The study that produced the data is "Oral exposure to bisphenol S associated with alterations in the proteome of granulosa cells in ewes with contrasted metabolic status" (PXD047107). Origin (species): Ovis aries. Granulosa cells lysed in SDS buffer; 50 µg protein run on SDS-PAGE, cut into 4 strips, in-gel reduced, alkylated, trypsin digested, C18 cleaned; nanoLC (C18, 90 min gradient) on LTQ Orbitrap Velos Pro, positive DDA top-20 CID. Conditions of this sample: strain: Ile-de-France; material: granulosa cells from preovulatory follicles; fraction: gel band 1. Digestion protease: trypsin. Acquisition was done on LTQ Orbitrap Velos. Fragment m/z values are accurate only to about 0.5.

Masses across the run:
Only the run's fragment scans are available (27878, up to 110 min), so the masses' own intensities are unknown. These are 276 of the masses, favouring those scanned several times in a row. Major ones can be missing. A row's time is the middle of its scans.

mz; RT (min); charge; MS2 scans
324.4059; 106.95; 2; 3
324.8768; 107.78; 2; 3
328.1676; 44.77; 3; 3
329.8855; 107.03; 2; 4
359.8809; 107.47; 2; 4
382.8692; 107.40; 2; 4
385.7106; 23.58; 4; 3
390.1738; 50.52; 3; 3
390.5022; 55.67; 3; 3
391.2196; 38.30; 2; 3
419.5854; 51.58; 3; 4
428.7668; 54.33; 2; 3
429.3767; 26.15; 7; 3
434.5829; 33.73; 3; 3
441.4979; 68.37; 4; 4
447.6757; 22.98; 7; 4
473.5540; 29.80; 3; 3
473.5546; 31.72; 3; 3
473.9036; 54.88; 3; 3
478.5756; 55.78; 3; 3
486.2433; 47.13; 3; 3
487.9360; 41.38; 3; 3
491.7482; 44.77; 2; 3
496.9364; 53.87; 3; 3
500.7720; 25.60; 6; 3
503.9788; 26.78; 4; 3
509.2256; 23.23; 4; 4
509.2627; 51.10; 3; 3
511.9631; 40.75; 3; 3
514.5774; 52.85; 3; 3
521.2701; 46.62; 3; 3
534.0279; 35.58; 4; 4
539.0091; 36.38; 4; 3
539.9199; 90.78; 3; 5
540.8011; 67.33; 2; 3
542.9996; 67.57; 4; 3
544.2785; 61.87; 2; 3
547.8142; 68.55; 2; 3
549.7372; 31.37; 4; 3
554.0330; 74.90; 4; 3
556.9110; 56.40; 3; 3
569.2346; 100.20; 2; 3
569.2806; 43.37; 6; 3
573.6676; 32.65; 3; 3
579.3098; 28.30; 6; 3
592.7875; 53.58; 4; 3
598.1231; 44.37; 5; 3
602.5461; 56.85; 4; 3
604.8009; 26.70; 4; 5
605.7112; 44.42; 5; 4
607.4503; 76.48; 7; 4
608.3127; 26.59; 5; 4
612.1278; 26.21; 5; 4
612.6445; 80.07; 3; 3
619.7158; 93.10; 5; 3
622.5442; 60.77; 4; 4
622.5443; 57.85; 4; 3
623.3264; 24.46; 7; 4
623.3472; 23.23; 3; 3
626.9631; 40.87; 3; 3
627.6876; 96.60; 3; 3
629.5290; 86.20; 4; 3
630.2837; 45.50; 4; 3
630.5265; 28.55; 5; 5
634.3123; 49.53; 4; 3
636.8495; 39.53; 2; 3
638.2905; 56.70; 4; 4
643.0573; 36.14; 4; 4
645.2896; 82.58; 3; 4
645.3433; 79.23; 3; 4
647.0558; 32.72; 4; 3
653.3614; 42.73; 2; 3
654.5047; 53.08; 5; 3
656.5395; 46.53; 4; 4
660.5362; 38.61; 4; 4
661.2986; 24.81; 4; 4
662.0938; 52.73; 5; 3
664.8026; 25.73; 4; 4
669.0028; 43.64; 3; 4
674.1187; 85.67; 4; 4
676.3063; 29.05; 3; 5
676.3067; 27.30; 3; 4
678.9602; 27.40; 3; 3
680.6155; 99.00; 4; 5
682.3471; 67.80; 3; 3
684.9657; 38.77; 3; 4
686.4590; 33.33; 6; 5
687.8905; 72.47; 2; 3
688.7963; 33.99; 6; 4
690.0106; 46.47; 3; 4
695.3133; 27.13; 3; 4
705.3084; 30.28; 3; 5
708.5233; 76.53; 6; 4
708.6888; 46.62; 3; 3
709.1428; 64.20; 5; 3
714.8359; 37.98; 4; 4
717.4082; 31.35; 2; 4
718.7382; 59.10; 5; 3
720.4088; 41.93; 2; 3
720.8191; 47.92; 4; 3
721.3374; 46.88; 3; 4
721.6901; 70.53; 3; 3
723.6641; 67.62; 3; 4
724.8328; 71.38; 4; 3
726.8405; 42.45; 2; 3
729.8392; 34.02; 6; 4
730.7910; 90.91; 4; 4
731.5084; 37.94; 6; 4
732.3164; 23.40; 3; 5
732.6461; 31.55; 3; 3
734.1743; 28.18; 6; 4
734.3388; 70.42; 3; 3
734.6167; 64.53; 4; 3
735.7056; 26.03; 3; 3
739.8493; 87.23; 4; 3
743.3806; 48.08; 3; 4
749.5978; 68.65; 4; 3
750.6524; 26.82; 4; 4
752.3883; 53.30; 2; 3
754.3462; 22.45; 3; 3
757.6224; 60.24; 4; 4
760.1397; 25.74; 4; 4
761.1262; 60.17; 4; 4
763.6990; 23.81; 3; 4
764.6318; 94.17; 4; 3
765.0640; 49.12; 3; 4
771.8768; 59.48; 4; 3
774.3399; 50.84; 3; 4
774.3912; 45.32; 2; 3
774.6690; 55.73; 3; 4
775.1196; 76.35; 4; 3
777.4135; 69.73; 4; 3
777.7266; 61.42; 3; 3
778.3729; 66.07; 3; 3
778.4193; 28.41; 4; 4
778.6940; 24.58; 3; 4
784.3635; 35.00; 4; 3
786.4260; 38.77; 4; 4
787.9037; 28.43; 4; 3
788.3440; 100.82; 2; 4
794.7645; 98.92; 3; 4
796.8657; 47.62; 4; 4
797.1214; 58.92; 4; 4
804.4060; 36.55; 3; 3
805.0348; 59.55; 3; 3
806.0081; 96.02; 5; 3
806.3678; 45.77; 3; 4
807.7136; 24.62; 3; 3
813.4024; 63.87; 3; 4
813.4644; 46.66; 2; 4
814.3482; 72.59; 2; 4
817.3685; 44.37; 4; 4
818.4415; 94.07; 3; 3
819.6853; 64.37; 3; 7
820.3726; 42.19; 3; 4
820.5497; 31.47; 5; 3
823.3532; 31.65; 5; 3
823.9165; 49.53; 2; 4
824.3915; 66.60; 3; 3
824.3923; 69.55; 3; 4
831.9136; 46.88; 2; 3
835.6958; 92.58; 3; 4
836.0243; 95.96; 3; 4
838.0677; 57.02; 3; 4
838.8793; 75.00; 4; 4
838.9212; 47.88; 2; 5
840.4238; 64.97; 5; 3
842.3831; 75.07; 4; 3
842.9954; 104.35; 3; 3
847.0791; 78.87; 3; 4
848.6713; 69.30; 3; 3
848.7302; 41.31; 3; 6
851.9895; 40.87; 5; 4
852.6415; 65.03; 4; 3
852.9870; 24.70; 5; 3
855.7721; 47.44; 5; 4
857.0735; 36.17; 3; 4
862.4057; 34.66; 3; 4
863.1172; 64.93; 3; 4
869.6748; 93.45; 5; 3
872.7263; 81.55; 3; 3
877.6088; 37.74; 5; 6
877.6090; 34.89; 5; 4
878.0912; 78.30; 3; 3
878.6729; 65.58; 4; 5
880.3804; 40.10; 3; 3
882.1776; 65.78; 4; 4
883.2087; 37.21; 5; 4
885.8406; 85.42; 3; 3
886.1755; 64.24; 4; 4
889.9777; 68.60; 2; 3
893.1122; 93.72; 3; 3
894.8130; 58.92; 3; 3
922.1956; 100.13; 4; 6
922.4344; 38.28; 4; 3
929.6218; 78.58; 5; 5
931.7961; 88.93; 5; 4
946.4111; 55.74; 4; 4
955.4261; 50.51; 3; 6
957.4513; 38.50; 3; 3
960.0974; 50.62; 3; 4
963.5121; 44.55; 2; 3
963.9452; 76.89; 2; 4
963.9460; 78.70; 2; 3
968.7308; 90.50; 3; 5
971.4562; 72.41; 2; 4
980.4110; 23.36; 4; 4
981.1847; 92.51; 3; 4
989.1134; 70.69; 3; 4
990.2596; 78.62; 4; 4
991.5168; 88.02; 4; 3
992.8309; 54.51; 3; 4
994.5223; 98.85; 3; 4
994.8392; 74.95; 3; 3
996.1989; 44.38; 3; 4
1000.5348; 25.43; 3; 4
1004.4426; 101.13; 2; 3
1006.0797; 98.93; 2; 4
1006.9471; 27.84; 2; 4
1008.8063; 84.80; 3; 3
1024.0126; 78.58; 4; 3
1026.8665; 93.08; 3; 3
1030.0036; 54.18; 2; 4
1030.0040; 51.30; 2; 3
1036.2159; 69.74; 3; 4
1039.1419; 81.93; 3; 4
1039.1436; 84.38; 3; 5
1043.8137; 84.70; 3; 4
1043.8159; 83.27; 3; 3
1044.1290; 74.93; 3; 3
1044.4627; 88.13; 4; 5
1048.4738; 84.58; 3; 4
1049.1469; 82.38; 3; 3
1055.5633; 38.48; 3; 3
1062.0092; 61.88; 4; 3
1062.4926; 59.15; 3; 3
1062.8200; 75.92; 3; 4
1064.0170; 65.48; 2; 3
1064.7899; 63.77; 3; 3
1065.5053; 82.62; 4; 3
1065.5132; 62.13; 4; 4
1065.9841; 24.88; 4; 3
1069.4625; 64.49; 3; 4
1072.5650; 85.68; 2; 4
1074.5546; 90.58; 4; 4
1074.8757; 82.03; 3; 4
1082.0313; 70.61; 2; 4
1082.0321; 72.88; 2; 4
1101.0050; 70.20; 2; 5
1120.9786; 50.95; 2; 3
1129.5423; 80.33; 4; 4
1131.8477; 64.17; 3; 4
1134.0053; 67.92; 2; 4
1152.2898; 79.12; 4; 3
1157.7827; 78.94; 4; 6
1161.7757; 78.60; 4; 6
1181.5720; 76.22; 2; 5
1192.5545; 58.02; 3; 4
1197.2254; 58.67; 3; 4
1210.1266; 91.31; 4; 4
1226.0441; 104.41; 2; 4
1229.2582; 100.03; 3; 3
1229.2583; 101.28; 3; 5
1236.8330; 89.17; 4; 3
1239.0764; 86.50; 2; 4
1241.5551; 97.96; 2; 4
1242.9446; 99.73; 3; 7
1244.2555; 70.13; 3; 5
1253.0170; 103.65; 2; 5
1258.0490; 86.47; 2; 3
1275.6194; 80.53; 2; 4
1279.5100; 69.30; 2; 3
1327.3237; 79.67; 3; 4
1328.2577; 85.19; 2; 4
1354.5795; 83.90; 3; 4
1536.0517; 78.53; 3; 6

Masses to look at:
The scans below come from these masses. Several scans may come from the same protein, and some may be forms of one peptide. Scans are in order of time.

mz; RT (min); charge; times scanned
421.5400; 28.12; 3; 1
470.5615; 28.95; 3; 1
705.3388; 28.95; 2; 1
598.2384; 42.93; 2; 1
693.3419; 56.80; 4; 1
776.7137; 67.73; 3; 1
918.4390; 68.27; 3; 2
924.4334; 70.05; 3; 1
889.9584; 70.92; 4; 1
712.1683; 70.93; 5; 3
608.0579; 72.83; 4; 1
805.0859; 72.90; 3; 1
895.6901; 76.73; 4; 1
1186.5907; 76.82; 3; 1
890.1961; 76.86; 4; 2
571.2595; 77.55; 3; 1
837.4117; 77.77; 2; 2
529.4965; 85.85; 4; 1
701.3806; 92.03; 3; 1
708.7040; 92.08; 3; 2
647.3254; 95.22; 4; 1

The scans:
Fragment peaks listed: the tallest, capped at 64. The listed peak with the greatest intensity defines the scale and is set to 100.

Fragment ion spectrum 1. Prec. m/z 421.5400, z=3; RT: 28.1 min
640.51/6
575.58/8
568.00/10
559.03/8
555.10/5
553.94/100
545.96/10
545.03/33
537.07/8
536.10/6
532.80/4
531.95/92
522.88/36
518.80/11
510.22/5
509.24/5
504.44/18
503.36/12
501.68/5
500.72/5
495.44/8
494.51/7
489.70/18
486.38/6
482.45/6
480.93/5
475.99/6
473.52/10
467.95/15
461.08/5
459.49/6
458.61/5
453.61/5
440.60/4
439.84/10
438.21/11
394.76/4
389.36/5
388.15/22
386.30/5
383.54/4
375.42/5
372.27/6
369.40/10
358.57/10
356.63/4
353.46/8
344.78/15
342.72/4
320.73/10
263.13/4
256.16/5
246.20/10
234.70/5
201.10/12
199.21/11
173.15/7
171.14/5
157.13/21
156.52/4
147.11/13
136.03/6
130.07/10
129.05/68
Matched peaks:
147.11 y1
388.15 y3
503.36 y4
320.73 y5^2+
504.44 y8^2+
553.94 y9^2+
157.13 b2
256.16 b3
438.21 b8^2+
129.05 a2 or y1-H2O
Best candidate: GVVEVTHDLQK and a calcium ion in place of two protons (+37.947 Da), position not fixed by the fragments (probable)

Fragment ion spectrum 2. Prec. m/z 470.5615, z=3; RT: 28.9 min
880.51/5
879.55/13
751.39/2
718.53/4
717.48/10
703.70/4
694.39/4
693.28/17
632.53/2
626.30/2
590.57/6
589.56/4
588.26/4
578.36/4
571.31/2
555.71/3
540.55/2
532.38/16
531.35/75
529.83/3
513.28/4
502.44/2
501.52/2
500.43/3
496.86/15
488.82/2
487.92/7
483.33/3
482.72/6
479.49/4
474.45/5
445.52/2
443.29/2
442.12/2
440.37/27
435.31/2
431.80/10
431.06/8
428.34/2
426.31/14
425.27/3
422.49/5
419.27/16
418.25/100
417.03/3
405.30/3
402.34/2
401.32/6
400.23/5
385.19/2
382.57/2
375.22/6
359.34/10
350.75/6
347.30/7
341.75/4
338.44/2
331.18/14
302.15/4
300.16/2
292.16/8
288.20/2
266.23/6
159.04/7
Matched peaks:
331.18 y3
418.25 y4
531.35 y5
717.48 y6
359.34 y6^2+
292.16 b2
578.36 b5
693.28 b6
347.30 b6^2+
879.55 b7
440.37 b7^2+
496.86 b8^2+
400.23 y4-H2O
513.28 y5-H2O
159.04 immonium W
419.27 y4 iso1
532.38 y5 iso1
694.39 b6 iso1
718.53 y6 iso1
880.51 b7 iso1
Best candidate: YKGNDDWISPSK (confident)

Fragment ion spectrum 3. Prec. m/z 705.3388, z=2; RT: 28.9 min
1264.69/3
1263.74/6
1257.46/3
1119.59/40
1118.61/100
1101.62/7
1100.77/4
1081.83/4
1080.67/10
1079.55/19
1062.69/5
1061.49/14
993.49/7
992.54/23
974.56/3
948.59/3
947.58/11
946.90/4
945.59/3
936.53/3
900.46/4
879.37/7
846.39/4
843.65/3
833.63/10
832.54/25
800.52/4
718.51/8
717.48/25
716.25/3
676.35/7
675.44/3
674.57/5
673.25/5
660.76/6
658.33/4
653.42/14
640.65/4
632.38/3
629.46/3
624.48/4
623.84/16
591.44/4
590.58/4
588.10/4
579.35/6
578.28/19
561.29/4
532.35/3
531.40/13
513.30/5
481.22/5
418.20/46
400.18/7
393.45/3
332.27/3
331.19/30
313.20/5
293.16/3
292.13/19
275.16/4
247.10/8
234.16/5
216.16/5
The same neutral mass as scan 2, in a different charge state and at about the same time. Recurring here: that scan's b2, b5, b7, y4, y5 and y6.
Matched peaks:
234.16 y2
418.20 y4
531.40 y5
717.48 y6
832.54 y7
947.58 y8
1118.61 y10
623.84 y11^2+
292.13 b2
578.28 b5
879.37 b7
992.54 b8
1079.55 b9
1263.74 b11
216.16 y2-H2O
313.20 y3-H2O
513.30 y5-H2O
1101.62 y10-NH3
275.16 b2-NH3
561.29 b5-NH3
676.35 b6-NH3
974.56 b8-H2O
331.19 y3 or b3-H2O
1061.49 y9 or b9-H2O
532.35 y5 iso1
579.35 b5 iso1
718.51 y6 iso1
833.63 y7 iso1
948.59 y8 iso1
993.49 b8 iso1
1080.67 b9 iso1
1119.59 y10 iso1
1264.69 b11 iso1
Best candidate: YKGNDDWISPSK (confident)

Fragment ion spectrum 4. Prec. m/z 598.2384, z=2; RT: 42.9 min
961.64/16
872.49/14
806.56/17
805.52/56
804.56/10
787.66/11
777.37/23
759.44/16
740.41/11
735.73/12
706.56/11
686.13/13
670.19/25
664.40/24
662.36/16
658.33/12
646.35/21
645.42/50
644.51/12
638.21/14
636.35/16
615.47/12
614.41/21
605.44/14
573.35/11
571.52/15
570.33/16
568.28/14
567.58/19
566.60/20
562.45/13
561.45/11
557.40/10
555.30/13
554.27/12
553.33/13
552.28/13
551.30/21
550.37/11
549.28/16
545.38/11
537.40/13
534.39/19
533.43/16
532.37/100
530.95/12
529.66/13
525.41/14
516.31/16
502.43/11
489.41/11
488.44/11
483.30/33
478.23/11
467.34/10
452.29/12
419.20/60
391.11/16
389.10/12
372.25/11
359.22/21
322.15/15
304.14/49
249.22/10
Matched peaks:
516.31 y4
777.37 y7
304.14 b3 or y2
419.20 y3 or b4
Best candidate: TSDDSSSPDER (unlikely)

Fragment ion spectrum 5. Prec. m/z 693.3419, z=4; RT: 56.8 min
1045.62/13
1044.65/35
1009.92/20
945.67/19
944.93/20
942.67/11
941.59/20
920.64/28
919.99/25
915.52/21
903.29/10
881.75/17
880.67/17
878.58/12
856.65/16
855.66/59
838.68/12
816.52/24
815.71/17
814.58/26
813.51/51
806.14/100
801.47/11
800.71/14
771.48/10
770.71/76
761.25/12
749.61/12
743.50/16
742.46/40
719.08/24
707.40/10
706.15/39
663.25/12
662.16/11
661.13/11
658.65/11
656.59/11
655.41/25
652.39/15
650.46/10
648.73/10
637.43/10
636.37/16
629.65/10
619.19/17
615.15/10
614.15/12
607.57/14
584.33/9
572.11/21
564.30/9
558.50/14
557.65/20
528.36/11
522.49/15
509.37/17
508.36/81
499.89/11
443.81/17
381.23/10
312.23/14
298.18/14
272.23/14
Matched peaks:
312.23 y2
508.36 y4
655.41 y5
742.46 y6
813.51 y7
941.59 y8
706.15 y13^2+
770.71 y14^2+
806.14 y15^2+
855.66 y16^2+
919.99 y17^2+
298.18 b3-NH3
915.52 b17^2+ or b8-NH3
509.37 y4 iso1
656.59 y5 iso1
743.50 y6 iso1
814.58 y7 iso1
942.67 y8 iso1
Best candidate: QEGKDQFVEVAEAPEATQASFPVHR (confident)

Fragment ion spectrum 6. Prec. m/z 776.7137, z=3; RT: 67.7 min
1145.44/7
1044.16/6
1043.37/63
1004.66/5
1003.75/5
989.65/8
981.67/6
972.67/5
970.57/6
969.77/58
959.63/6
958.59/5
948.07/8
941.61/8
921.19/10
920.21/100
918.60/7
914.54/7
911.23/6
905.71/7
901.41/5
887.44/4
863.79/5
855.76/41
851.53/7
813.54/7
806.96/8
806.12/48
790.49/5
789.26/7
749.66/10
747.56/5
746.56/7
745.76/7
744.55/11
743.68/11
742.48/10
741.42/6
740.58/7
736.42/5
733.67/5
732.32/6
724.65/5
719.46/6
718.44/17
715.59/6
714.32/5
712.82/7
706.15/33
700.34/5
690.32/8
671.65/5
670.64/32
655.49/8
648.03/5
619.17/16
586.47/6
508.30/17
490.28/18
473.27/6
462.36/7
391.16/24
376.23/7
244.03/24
Relative to scan 5, this peptide measures about 442.22 Da lighter. Shared peaks include scan 5's y5, y6, y7, y8, y13^2+, y15^2+, y16^2+ and y17^2+.
Matched peaks:
508.30 y4
655.49 y5
742.48 y6
813.54 y7
941.61 y8
670.64 y12^2+
706.15 y13^2+
806.12 y15^2+
855.76 y16^2+
920.21 y17^2+
969.77 y18^2+
1043.37 y19^2+
244.03 b2
391.16 b3
490.28 b4
619.17 b5
718.44 b6
918.60 b8
989.65 b9
959.63 b18^2+
473.27 b4-NH3
749.66 b14-H2O^2+
719.46 b6 iso1
Best candidate: DQFVEVAEAPEATQASFPVHR (confident)

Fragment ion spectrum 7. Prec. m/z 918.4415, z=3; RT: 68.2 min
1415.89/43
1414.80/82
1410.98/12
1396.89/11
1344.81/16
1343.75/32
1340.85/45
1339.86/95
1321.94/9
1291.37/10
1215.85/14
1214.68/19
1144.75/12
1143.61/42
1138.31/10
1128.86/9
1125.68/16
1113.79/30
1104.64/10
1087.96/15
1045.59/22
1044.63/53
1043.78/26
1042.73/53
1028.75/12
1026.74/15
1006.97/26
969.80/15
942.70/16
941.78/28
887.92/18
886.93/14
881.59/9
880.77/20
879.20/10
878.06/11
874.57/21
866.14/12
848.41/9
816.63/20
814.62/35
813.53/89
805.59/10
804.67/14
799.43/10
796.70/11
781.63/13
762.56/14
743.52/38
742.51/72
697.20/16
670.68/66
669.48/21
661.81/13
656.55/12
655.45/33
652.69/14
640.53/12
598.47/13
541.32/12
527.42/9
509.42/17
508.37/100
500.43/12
Relative to scan 5, this peptide measures about 17.04 Da lighter. The peaks in common include that scan's y4, y5, y6, y7 and y8.
Matched peaks:
508.37 y4
655.45 y5
742.51 y6
813.53 y7
941.78 y8
1042.73 y9
1113.79 y10
1339.86 y12
670.68 y12^2+
1410.98 y13
969.80 y18^2+
1321.94 y24^2+
541.32 b5
669.48 b6
816.63 b7
1044.63 b9
1143.61 b10
1214.68 b11
1343.75 b12
1414.80 b13
799.43 b7-NH3
1125.68 b10-H2O
509.42 y4 iso1
656.55 y5 iso1
743.52 y6 iso1
814.62 y7 iso1
942.70 y8 iso1
1043.78 y9 iso1
1045.59 b9 iso1
1144.75 b10 iso1
1215.85 b11 iso1
1340.85 y12 iso1
1344.81 b12 iso1
1415.89 b13 iso1
Best candidate: [Gln->pyro-Glu]-QEGKDQFVEVAEAPEATQASFPVHR (confident)

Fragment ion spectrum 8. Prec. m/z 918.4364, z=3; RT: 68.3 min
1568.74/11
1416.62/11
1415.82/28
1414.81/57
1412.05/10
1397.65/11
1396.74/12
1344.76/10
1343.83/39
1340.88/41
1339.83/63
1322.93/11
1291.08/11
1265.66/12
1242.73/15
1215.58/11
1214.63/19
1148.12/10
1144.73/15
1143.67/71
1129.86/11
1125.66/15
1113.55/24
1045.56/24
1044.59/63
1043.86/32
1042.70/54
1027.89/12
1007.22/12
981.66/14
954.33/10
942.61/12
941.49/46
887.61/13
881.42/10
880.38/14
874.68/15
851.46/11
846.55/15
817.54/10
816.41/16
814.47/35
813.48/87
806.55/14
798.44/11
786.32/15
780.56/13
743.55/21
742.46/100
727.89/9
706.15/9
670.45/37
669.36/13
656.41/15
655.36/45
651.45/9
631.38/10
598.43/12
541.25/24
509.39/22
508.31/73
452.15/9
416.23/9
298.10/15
Same precursor as scan 7 and at about the same time. Shared peaks include that scan's y5, y6, y7, y8, y9, y10, y12 and y12^2+.
Matched peaks:
508.31 y4
655.36 y5
742.46 y6
813.48 y7
941.49 y8
1042.70 y9
1113.55 y10
1242.73 y11
1339.83 y12
670.45 y12^2+
706.15 y13^2+
298.10 b3
541.25 b5
669.36 b6
816.41 b7
1044.59 b9
1143.67 b10
1214.63 b11
1343.83 b12
1414.81 b13
846.55 y16-H2O^2+
651.45 b6-H2O
798.44 b7-H2O
1125.66 b10-H2O
1396.74 b13-H2O
509.39 y4 iso1
656.41 y5 iso1
743.55 y6 iso1
814.47 y7 iso1
817.54 b7 iso1
942.61 y8 iso1
1043.86 y9 iso1
1045.56 b9 iso1
1144.73 b10 iso1
1215.58 b11 iso1
1340.88 y12 iso1
1344.76 b12 iso1
1397.65 b13-H2O iso1
1415.82 b13 iso1
Best candidate: [Gln->pyro-Glu]-QEGKDQFVEVAEAPEATQASFPVHR (probable)

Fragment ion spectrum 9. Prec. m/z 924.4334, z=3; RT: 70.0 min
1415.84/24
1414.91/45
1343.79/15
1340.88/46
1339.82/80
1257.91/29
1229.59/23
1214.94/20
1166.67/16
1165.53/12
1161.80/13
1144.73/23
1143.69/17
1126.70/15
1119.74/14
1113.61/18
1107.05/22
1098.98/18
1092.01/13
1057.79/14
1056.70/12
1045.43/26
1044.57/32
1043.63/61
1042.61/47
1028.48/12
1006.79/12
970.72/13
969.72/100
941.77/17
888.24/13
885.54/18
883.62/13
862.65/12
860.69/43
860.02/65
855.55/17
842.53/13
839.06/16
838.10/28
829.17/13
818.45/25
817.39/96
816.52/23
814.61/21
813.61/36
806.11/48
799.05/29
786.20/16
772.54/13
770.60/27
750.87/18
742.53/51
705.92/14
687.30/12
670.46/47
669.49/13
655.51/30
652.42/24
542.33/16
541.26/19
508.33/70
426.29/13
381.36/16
Against scan 6, this peptide measures about 443.16 Da heavier. Shared peaks include that scan's y5, y6, y7, y12^2+, y13^2+, y15^2+, y16^2+ and y18^2+. Moved by the same mass: that scan's b2 to 687.30 (b6 here).
Matched peaks:
508.33 y4
655.51 y5
742.53 y6
813.61 y7
1042.61 y9
1113.61 y10
1339.82 y12
670.46 y12^2+
705.92 y13^2+
770.60 y14^2+
806.11 y15^2+
855.55 y16^2+
969.72 y18^2+
1107.05 y20^2+
1257.91 y23^2+
687.30 b6
426.29 b4-H2O
541.26 b5-H2O
816.52 b7-H2O
817.39 b7-NH3
1143.69 b10-H2O
1006.79 b19-H2O^2+
814.61 y7 iso1
818.45 b7-NH3 iso1
1340.88 y12 iso1
Best candidate: QEGEDQFVEVAEAPEATQASFPVHR (confident)

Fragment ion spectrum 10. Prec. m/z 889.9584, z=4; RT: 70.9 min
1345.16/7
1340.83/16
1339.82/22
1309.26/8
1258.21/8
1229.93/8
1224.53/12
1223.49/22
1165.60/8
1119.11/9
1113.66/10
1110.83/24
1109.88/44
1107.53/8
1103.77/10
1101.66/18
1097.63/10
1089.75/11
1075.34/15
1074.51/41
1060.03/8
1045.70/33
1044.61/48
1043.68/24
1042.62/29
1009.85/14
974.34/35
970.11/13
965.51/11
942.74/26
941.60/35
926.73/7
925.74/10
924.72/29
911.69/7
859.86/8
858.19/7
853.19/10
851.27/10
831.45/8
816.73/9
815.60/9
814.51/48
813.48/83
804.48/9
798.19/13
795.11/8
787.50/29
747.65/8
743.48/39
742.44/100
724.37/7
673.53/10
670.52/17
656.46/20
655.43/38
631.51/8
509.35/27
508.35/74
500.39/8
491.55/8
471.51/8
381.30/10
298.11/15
Compared with scan 5, the neutral mass is about 786.47 Da heavier. Recurring here: that scan's y4, y5, y6, y7 and y8.
Matched peaks:
508.35 y4
655.43 y5
742.44 y6
813.48 y7
941.60 y8
471.51 y8^2+
1042.62 y9
1113.66 y10
1339.82 y12
670.52 y12^2+
1107.53 y20^2+
631.51 b6
787.50 b7
1044.61 b9
1101.66 b10
859.86 b15^2+
924.72 b16^2+
974.34 b17^2+
1009.85 b18^2+
1074.51 b19^2+
1109.88 b20^2+
1258.21 b23^2+
724.37 y6-H2O
500.39 b5-H2O
509.35 y4 iso1
656.46 y5 iso1
743.48 y6 iso1
814.51 y7 iso1
942.74 y8 iso1
1043.68 y9 iso1
1045.70 b9 iso1
1340.83 y12 iso1
Best candidate: GVTFLLRQEGKDQFVEVAEAPEATQASFPVHR (confident)

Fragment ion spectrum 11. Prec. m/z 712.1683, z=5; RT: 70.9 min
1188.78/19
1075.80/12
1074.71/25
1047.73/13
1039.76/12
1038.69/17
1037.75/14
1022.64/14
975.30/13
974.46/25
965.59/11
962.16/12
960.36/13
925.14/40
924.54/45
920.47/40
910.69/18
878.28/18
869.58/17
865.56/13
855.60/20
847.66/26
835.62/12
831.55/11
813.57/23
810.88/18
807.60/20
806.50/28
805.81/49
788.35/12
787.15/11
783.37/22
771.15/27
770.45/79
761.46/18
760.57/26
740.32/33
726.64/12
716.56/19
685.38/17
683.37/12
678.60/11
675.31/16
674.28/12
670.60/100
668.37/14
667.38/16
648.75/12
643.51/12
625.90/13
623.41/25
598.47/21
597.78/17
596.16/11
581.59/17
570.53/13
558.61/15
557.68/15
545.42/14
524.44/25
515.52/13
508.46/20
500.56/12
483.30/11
Same neutral mass as scan 10, at another charge and at about the same time. The peaks in common include that scan's b16^2+, y4, y7 and y12^2+.
Matched peaks:
508.46 y4
813.57 y7
670.60 y12^2+
805.81 y15^2+
855.60 y16^2+
924.54 b16^2+
740.32 b20^3+
770.45 y14^2+ or b7-NH3
Best candidate: GVTFLLRQEGKDQFVEVAEAPEATQASFPVHR (probable)

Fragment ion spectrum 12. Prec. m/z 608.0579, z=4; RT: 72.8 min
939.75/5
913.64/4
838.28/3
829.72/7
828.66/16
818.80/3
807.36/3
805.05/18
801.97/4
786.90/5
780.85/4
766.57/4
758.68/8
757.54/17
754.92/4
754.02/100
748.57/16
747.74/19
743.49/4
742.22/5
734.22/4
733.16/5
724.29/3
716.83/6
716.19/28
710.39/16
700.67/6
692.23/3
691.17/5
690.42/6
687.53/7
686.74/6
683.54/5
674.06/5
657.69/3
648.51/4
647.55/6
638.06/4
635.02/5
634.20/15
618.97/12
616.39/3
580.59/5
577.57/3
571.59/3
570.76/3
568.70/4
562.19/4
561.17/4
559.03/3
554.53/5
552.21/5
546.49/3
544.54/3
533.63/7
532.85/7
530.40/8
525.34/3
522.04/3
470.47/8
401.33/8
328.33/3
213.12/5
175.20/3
Matched peaks:
175.20 y1
401.33 y3
530.40 y4
757.54 y7
828.66 y8
716.19 y19^3+
754.02 y20^3+
618.97 b11^2+
634.20 b18^3+
710.39 y19-H2O^3+ or y19-NH3^3+
758.68 y7 iso1
829.72 y8 iso1
Best candidate: AVLSAEQLRDDEVHAGLGELLR with a calcium ion in place of two protons (+37.947 Da) (unlocalised) (probable)

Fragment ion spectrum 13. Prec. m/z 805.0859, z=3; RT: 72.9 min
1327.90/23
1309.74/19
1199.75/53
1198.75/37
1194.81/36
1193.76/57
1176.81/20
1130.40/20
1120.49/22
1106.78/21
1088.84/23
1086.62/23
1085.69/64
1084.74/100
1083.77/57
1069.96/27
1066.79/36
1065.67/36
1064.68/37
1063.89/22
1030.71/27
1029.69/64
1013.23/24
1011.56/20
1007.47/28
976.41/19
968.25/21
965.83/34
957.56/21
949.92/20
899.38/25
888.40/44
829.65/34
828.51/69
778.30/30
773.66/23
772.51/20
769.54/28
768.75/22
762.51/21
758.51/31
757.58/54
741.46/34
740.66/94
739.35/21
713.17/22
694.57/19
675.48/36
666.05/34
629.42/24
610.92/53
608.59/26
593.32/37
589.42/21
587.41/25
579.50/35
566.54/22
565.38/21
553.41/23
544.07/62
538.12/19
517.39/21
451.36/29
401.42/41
Relative to scan 12, the neutral mass is about 15.97 Da lighter. Shared peaks include that scan's y3, y7 and y8. Shifted by that mass, divided by the ion's charge: that scan's b11^2+ to 610.92.
Matched peaks:
401.42 y3
587.41 y5
757.58 y7
828.51 y8
965.83 y9
1064.68 y10
1193.76 y11
666.05 y12^2+
1083.77 b10
610.92 b11^2+
675.48 b12^2+
1007.47 b19^2+
1063.89 b20^2+
1120.49 b21^2+
1013.23 y18-H2O^2+
553.41 b6-H2O
758.51 y7 iso1
829.65 y8 iso1
1194.81 y11 iso1
Best candidate: AVLSAEQLRDDEVHAGLGELLR with a sodium ion in place of a proton (+21.982 Da) (unlocalised) (probable)

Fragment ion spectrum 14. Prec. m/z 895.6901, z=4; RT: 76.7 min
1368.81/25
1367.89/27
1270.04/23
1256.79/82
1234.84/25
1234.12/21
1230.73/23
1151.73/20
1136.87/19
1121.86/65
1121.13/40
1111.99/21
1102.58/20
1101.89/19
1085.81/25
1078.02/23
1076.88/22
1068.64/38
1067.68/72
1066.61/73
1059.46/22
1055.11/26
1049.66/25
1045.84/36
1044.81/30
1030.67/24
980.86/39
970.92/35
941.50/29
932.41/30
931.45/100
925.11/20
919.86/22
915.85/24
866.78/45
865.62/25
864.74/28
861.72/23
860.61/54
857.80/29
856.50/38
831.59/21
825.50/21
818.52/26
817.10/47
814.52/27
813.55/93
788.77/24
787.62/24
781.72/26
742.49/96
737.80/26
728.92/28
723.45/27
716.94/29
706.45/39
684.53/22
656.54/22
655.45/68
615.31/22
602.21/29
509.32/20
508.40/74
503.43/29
Relative to scan 9, the neutral mass is about 808.45 Da heavier. The peaks in common include that scan's y4, y5, y6 and y7.
Matched peaks:
508.40 y4
655.45 y5
742.49 y6
813.55 y7
941.50 y8
817.10 y15^2+
866.78 y16^2+
931.45 y17^2+
980.86 y18^2+
787.62 b7
1230.73 b11
860.61 b15^2+
925.11 b16^2+
1085.81 b19^2+
1121.13 b20^2+
1234.12 b22^2+
1270.04 b23^2+
509.32 y4 iso1
656.54 y5 iso1
814.52 y7 iso1
Best candidate: GVTFLLRQEGEDQFVEVAEAPEATQASFPVHR and a sodium ion in place of a proton (+21.982 Da), position not fixed by the fragments (probable)

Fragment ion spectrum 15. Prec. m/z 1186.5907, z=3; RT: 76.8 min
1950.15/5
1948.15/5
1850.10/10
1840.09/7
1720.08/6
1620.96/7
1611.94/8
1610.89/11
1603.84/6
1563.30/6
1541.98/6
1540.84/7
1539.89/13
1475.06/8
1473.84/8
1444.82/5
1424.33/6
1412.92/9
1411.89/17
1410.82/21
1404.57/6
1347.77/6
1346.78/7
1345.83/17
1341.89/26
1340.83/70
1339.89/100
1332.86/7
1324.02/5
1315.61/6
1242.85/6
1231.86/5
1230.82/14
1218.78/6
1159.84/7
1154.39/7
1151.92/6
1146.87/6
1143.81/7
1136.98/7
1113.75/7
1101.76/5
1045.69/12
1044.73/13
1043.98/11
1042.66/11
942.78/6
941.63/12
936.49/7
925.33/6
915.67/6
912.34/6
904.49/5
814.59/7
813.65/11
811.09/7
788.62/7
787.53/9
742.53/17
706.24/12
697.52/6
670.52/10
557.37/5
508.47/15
Compared with scan 14, this peptide measures about 21.98 Da lighter. Shared peaks include scan 14's b7, b11, b16^2+, y4, y6, y7 and y8.
Matched peaks:
508.47 y4
742.53 y6
813.65 y7
941.63 y8
1042.66 y9
1113.75 y10
557.37 y10^2+
1242.85 y11
1339.89 y12
670.52 y12^2+
1410.82 y13
706.24 y13^2+
1539.89 y14
1610.89 y15
787.53 b7
915.67 b8
1044.73 b9
1101.76 b10
1230.82 b11
1345.83 b12
1473.84 b13
1620.96 b14
811.09 b14^2+
1720.08 b15
925.33 b16^2+
1948.15 b17
1603.84 b14-NH3
814.59 y7 iso1
942.78 y8 iso1
1231.86 b11 iso1
1340.83 y12 iso1
1346.78 b12 iso1
1411.89 y13 iso1
1540.84 y14 iso1
1611.94 y15 iso1
Best candidate: GVTFLLRQEGEDQFVEVAEAPEATQASFPVHR (confident)

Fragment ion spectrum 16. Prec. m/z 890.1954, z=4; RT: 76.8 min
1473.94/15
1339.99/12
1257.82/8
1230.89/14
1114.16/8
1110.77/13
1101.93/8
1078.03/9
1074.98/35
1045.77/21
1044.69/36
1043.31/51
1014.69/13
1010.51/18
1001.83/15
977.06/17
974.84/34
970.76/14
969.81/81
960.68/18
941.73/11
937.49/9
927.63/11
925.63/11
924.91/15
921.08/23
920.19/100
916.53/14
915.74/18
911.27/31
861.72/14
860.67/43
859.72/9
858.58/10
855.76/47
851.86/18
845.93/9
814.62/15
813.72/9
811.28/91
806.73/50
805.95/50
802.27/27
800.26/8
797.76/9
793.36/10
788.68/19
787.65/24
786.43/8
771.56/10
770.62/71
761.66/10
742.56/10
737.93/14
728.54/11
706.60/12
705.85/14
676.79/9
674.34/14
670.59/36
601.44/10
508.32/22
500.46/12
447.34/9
Same neutral mass as scan 15, in a different charge state and at about the same time. The peaks in common include scan 15's b13, b14^2+, y4, y6, y7, y8, y12 and y12^2+.
Matched peaks:
508.32 y4
742.56 y6
813.72 y7
941.73 y8
1339.99 y12
670.59 y12^2+
805.95 y15^2+
855.76 y16^2+
920.19 y17^2+
969.81 y18^2+
1043.31 y19^2+
1257.82 y23^2+
787.65 b7
915.74 b8
1044.69 b9
1230.89 b11
1473.94 b13
811.28 b14^2+
860.67 b15^2+
974.84 b17^2+
1010.51 b18^2+
1074.98 b19^2+
500.46 b5-H2O
770.62 y14^2+ or b7-NH3
924.91 y25^3+ or b16^2+
1045.77 b9 iso1
Best candidate: GVTFLLRQEGEDQFVEVAEAPEATQASFPVHR (confident)

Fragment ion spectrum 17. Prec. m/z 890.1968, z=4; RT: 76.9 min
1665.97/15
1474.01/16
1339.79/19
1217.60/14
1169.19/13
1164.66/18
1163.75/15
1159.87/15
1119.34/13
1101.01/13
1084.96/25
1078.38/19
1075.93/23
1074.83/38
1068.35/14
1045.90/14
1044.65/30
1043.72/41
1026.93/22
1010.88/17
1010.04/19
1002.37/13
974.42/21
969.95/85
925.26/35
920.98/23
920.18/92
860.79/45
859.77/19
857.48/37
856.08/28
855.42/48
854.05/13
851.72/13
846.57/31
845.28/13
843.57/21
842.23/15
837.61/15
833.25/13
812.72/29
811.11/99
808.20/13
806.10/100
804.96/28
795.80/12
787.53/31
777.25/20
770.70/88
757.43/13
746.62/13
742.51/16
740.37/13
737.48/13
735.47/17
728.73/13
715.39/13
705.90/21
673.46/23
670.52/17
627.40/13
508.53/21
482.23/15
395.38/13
Same precursor as scan 16 and at about the same time. The peaks in common include that scan's y4, y6, y12, y12^2+, y15^2+, y16^2+, y17^2+ and y18^2+.
Matched peaks:
508.53 y4
742.51 y6
1339.79 y12
670.52 y12^2+
705.90 y13^2+
806.10 y15^2+
855.42 y16^2+
920.18 y17^2+
969.95 y18^2+
1164.66 y21^2+
787.53 b7
673.46 b12^2+
737.48 b13^2+
811.11 b14^2+
860.79 b15^2+
925.26 b16^2+
974.42 b17^2+
1010.04 b18^2+
1074.83 b19^2+
846.57 y16-H2O^2+
1101.01 y29^3+ or b20-H2O^2+
Best candidate: GVTFLLRQEGEDQFVEVAEAPEATQASFPVHR (probable)

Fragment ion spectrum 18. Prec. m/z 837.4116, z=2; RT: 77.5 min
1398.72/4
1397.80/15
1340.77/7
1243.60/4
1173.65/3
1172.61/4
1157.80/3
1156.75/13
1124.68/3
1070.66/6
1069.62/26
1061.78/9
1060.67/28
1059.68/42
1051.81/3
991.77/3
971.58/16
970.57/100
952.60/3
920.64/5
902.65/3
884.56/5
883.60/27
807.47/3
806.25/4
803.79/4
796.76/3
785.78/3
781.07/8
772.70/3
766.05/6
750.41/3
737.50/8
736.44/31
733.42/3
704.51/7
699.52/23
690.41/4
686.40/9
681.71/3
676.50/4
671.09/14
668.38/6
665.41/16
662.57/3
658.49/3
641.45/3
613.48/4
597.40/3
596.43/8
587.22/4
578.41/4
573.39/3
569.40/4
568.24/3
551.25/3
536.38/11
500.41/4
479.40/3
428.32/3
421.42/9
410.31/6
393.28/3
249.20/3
Matched peaks:
421.42 y3
536.38 y4
665.41 y5
736.44 y6
883.60 y7
970.57 y8
1069.62 y9
1156.75 y10
1340.77 y12
671.09 y12^2+
1397.80 y13
699.52 y13^2+
781.07 y14^2+
704.51 b7
952.60 y8-H2O
500.41 b5-H2O
686.40 b7-H2O
920.64 b9-H2O
249.20 a2
676.50 a7
737.50 y6 iso1
884.56 y7 iso1
971.58 y8 iso1
1070.66 y9 iso1
1157.80 y10 iso1
1398.72 y13 iso1
Best candidate: LYGPSSVSFAEDFVR (confident)

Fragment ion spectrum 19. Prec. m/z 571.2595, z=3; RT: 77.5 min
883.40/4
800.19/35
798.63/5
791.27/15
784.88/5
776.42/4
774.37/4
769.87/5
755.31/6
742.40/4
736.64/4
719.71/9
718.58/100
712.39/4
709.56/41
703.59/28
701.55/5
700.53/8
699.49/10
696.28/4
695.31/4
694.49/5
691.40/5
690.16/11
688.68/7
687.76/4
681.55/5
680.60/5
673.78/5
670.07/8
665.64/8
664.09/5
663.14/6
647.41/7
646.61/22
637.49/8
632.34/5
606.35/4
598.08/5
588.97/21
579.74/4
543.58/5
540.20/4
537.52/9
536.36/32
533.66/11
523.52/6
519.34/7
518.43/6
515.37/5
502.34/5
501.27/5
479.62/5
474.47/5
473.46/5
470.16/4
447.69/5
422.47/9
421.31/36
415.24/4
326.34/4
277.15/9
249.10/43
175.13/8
Matched peaks: nothing assigned
Best candidate: unidentified

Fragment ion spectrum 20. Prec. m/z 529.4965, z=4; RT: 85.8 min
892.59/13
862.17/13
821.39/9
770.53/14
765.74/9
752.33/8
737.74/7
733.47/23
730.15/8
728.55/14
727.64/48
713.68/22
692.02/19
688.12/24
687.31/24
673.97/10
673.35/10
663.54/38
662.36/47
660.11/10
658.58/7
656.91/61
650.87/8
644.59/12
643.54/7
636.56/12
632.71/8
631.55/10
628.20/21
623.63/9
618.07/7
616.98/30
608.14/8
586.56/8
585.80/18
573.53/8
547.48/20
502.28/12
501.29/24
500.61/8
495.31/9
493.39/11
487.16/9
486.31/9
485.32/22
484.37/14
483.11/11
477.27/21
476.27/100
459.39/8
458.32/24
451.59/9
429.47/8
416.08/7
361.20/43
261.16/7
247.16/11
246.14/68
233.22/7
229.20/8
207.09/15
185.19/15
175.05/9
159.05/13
Matched peaks: nothing assigned
Best candidate: no peptide assigned

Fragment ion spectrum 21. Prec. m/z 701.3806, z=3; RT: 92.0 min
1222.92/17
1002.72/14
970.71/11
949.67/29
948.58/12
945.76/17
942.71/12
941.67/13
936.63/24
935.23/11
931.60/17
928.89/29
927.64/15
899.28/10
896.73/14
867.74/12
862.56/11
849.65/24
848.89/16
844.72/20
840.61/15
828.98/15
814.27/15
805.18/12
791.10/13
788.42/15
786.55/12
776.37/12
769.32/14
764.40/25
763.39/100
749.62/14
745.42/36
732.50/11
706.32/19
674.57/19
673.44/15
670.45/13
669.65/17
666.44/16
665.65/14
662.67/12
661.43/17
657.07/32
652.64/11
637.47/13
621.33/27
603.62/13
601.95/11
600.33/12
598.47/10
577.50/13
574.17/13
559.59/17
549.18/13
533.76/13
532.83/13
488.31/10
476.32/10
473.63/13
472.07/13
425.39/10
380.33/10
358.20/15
Matched peaks:
476.32 y4
763.39 y7
862.56 y8
945.76 y18^2+
814.27 b16^2+
849.65 b17^2+
745.42 y7-H2O
577.50 b11^2+ or y5
661.43 y13^2+ or b13-H2O^2+
764.40 y7 iso1
Best candidate: LVLEQVVTSIASVADTAEEK (probable)

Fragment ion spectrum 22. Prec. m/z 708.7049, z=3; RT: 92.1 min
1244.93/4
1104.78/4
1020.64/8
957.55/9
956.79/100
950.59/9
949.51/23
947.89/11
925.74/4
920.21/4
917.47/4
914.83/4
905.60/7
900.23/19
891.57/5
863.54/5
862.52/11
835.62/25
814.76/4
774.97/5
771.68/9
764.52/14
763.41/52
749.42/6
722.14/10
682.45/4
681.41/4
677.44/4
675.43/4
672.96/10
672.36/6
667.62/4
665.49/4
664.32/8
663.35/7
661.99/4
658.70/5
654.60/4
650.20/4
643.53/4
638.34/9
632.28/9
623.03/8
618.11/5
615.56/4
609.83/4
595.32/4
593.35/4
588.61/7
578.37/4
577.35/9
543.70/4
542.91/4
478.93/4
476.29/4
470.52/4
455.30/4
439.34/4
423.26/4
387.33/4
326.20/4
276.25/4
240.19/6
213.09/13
Matched peaks: nothing assigned
Best candidate: no reliable match

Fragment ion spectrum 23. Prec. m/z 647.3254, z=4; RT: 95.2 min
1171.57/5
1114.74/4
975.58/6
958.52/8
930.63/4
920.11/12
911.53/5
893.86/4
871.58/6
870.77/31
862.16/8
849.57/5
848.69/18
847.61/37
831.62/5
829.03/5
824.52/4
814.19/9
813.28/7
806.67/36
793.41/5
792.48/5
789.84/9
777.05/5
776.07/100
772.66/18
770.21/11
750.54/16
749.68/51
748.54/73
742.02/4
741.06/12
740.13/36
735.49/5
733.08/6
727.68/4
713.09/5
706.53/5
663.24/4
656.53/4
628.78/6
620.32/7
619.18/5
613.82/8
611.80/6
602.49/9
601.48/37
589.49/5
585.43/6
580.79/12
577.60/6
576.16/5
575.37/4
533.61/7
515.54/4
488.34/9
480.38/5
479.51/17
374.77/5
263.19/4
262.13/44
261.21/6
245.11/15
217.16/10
Matched peaks:
748.54 y6
620.32 b5
806.67 b14^2+
1114.74 b19^2+
601.48 y5-H2O
488.34 y4-H2O or y8^2+
920.11 y16^2+ or b16^2+
602.49 y5-H2O iso1
Best candidate: LQLHQQGLAPEEDNLNEIFLVK + a calcium ion in place of two protons (+37.947 Da) (site open) (possible) or LSERWLSELC[Carbamidomethyl]TPLIVDPDSIEN (unlikely)

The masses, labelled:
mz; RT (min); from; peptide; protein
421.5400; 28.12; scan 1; GVVEVTHDLQK + a calcium ion in place of two protons (+37.947 Da) (site open); Serpin H1 (A0A836CUZ5)
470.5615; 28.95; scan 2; YKGNDDWISPSK; Ig-like domain-containing protein (A0A836CZR9)
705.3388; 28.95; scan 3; YKGNDDWISPSK; Ig-like domain-containing protein (A0A836CZR9)
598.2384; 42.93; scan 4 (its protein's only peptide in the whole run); TSDDSSSPDER (only a guess); IL16, if the peptide is right (rests on one peptide)
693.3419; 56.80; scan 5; QEGKDQFVEVAEAPEATQASFPVHR; Ig-like domain-containing protein (A0A836CZR9)
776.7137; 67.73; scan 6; DQFVEVAEAPEATQASFPVHR; Ig-like domain-containing protein (A0A836CZR9)
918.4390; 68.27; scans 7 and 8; [Gln->pyro-Glu]-QEGKDQFVEVAEAPEATQASFPVHR; Ig-like domain-containing protein (A0A836CZR9)
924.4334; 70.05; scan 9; QEGEDQFVEVAEAPEATQASFPVHR; a variant or close relative of Ig-like domain-containing protein (A0A836CZR9)
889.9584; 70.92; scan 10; GVTFLLRQEGKDQFVEVAEAPEATQASFPVHR; Ig-like domain-containing protein (A0A836CZR9)
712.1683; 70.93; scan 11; GVTFLLRQEGKDQFVEVAEAPEATQASFPVHR; Ig-like domain-containing protein (A0A836CZR9)
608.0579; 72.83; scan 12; AVLSAEQLRDDEVHAGLGELLR with a calcium ion in place of two protons (+37.947 Da); the site is not settled; Serpin H1 (A0A836CUZ5)
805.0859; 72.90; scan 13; AVLSAEQLRDDEVHAGLGELLR + a sodium ion in place of a proton (+21.982 Da) (site open); Serpin H1 (A0A836CUZ5)
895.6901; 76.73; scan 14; GVTFLLRQEGEDQFVEVAEAPEATQASFPVHR, carrying a sodium ion in place of a proton (+21.982 Da) at an undetermined site; a variant or close relative of Ig-like domain-containing protein (A0A836CZR9)
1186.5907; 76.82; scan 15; GVTFLLRQEGEDQFVEVAEAPEATQASFPVHR; a variant or close relative of Ig-like domain-containing protein (A0A836CZR9)
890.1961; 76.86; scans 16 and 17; GVTFLLRQEGEDQFVEVAEAPEATQASFPVHR; a variant or close relative of Ig-like domain-containing protein (A0A836CZR9)
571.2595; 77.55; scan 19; unassigned; -
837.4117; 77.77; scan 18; LYGPSSVSFAEDFVR; Serpin H1 (A0A836CUZ5)
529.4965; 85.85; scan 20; unassigned; -
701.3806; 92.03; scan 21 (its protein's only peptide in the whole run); LVLEQVVTSIASVADTAEEK; Importin-5 (A0A836CYR8) (rests on one peptide)
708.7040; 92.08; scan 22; unassigned; -
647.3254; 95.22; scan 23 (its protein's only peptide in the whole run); LQLHQQGLAPEEDNLNEIFLVK with a calcium ion in place of two protons (+37.947 Da) (unlocalised) (only a guess); ZFHX4, if the peptide is right (rests on one peptide)

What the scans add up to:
- Scans 1, 12, 13 and 18: 3 peptides of Serpin H1 (JEQ12_006379, A0A836CUZ5). These scans cover residues 213-234, 252-266 and 427-437 of its 536 residues.
- Scans 2, 3, 5, 6, 7, 8, 9, 10, 11, 14, 15, 16 and 17: 6 peptides of Ig-like domain-containing protein (JEQ12_005802, A0A836CZR9) or of its close relatives.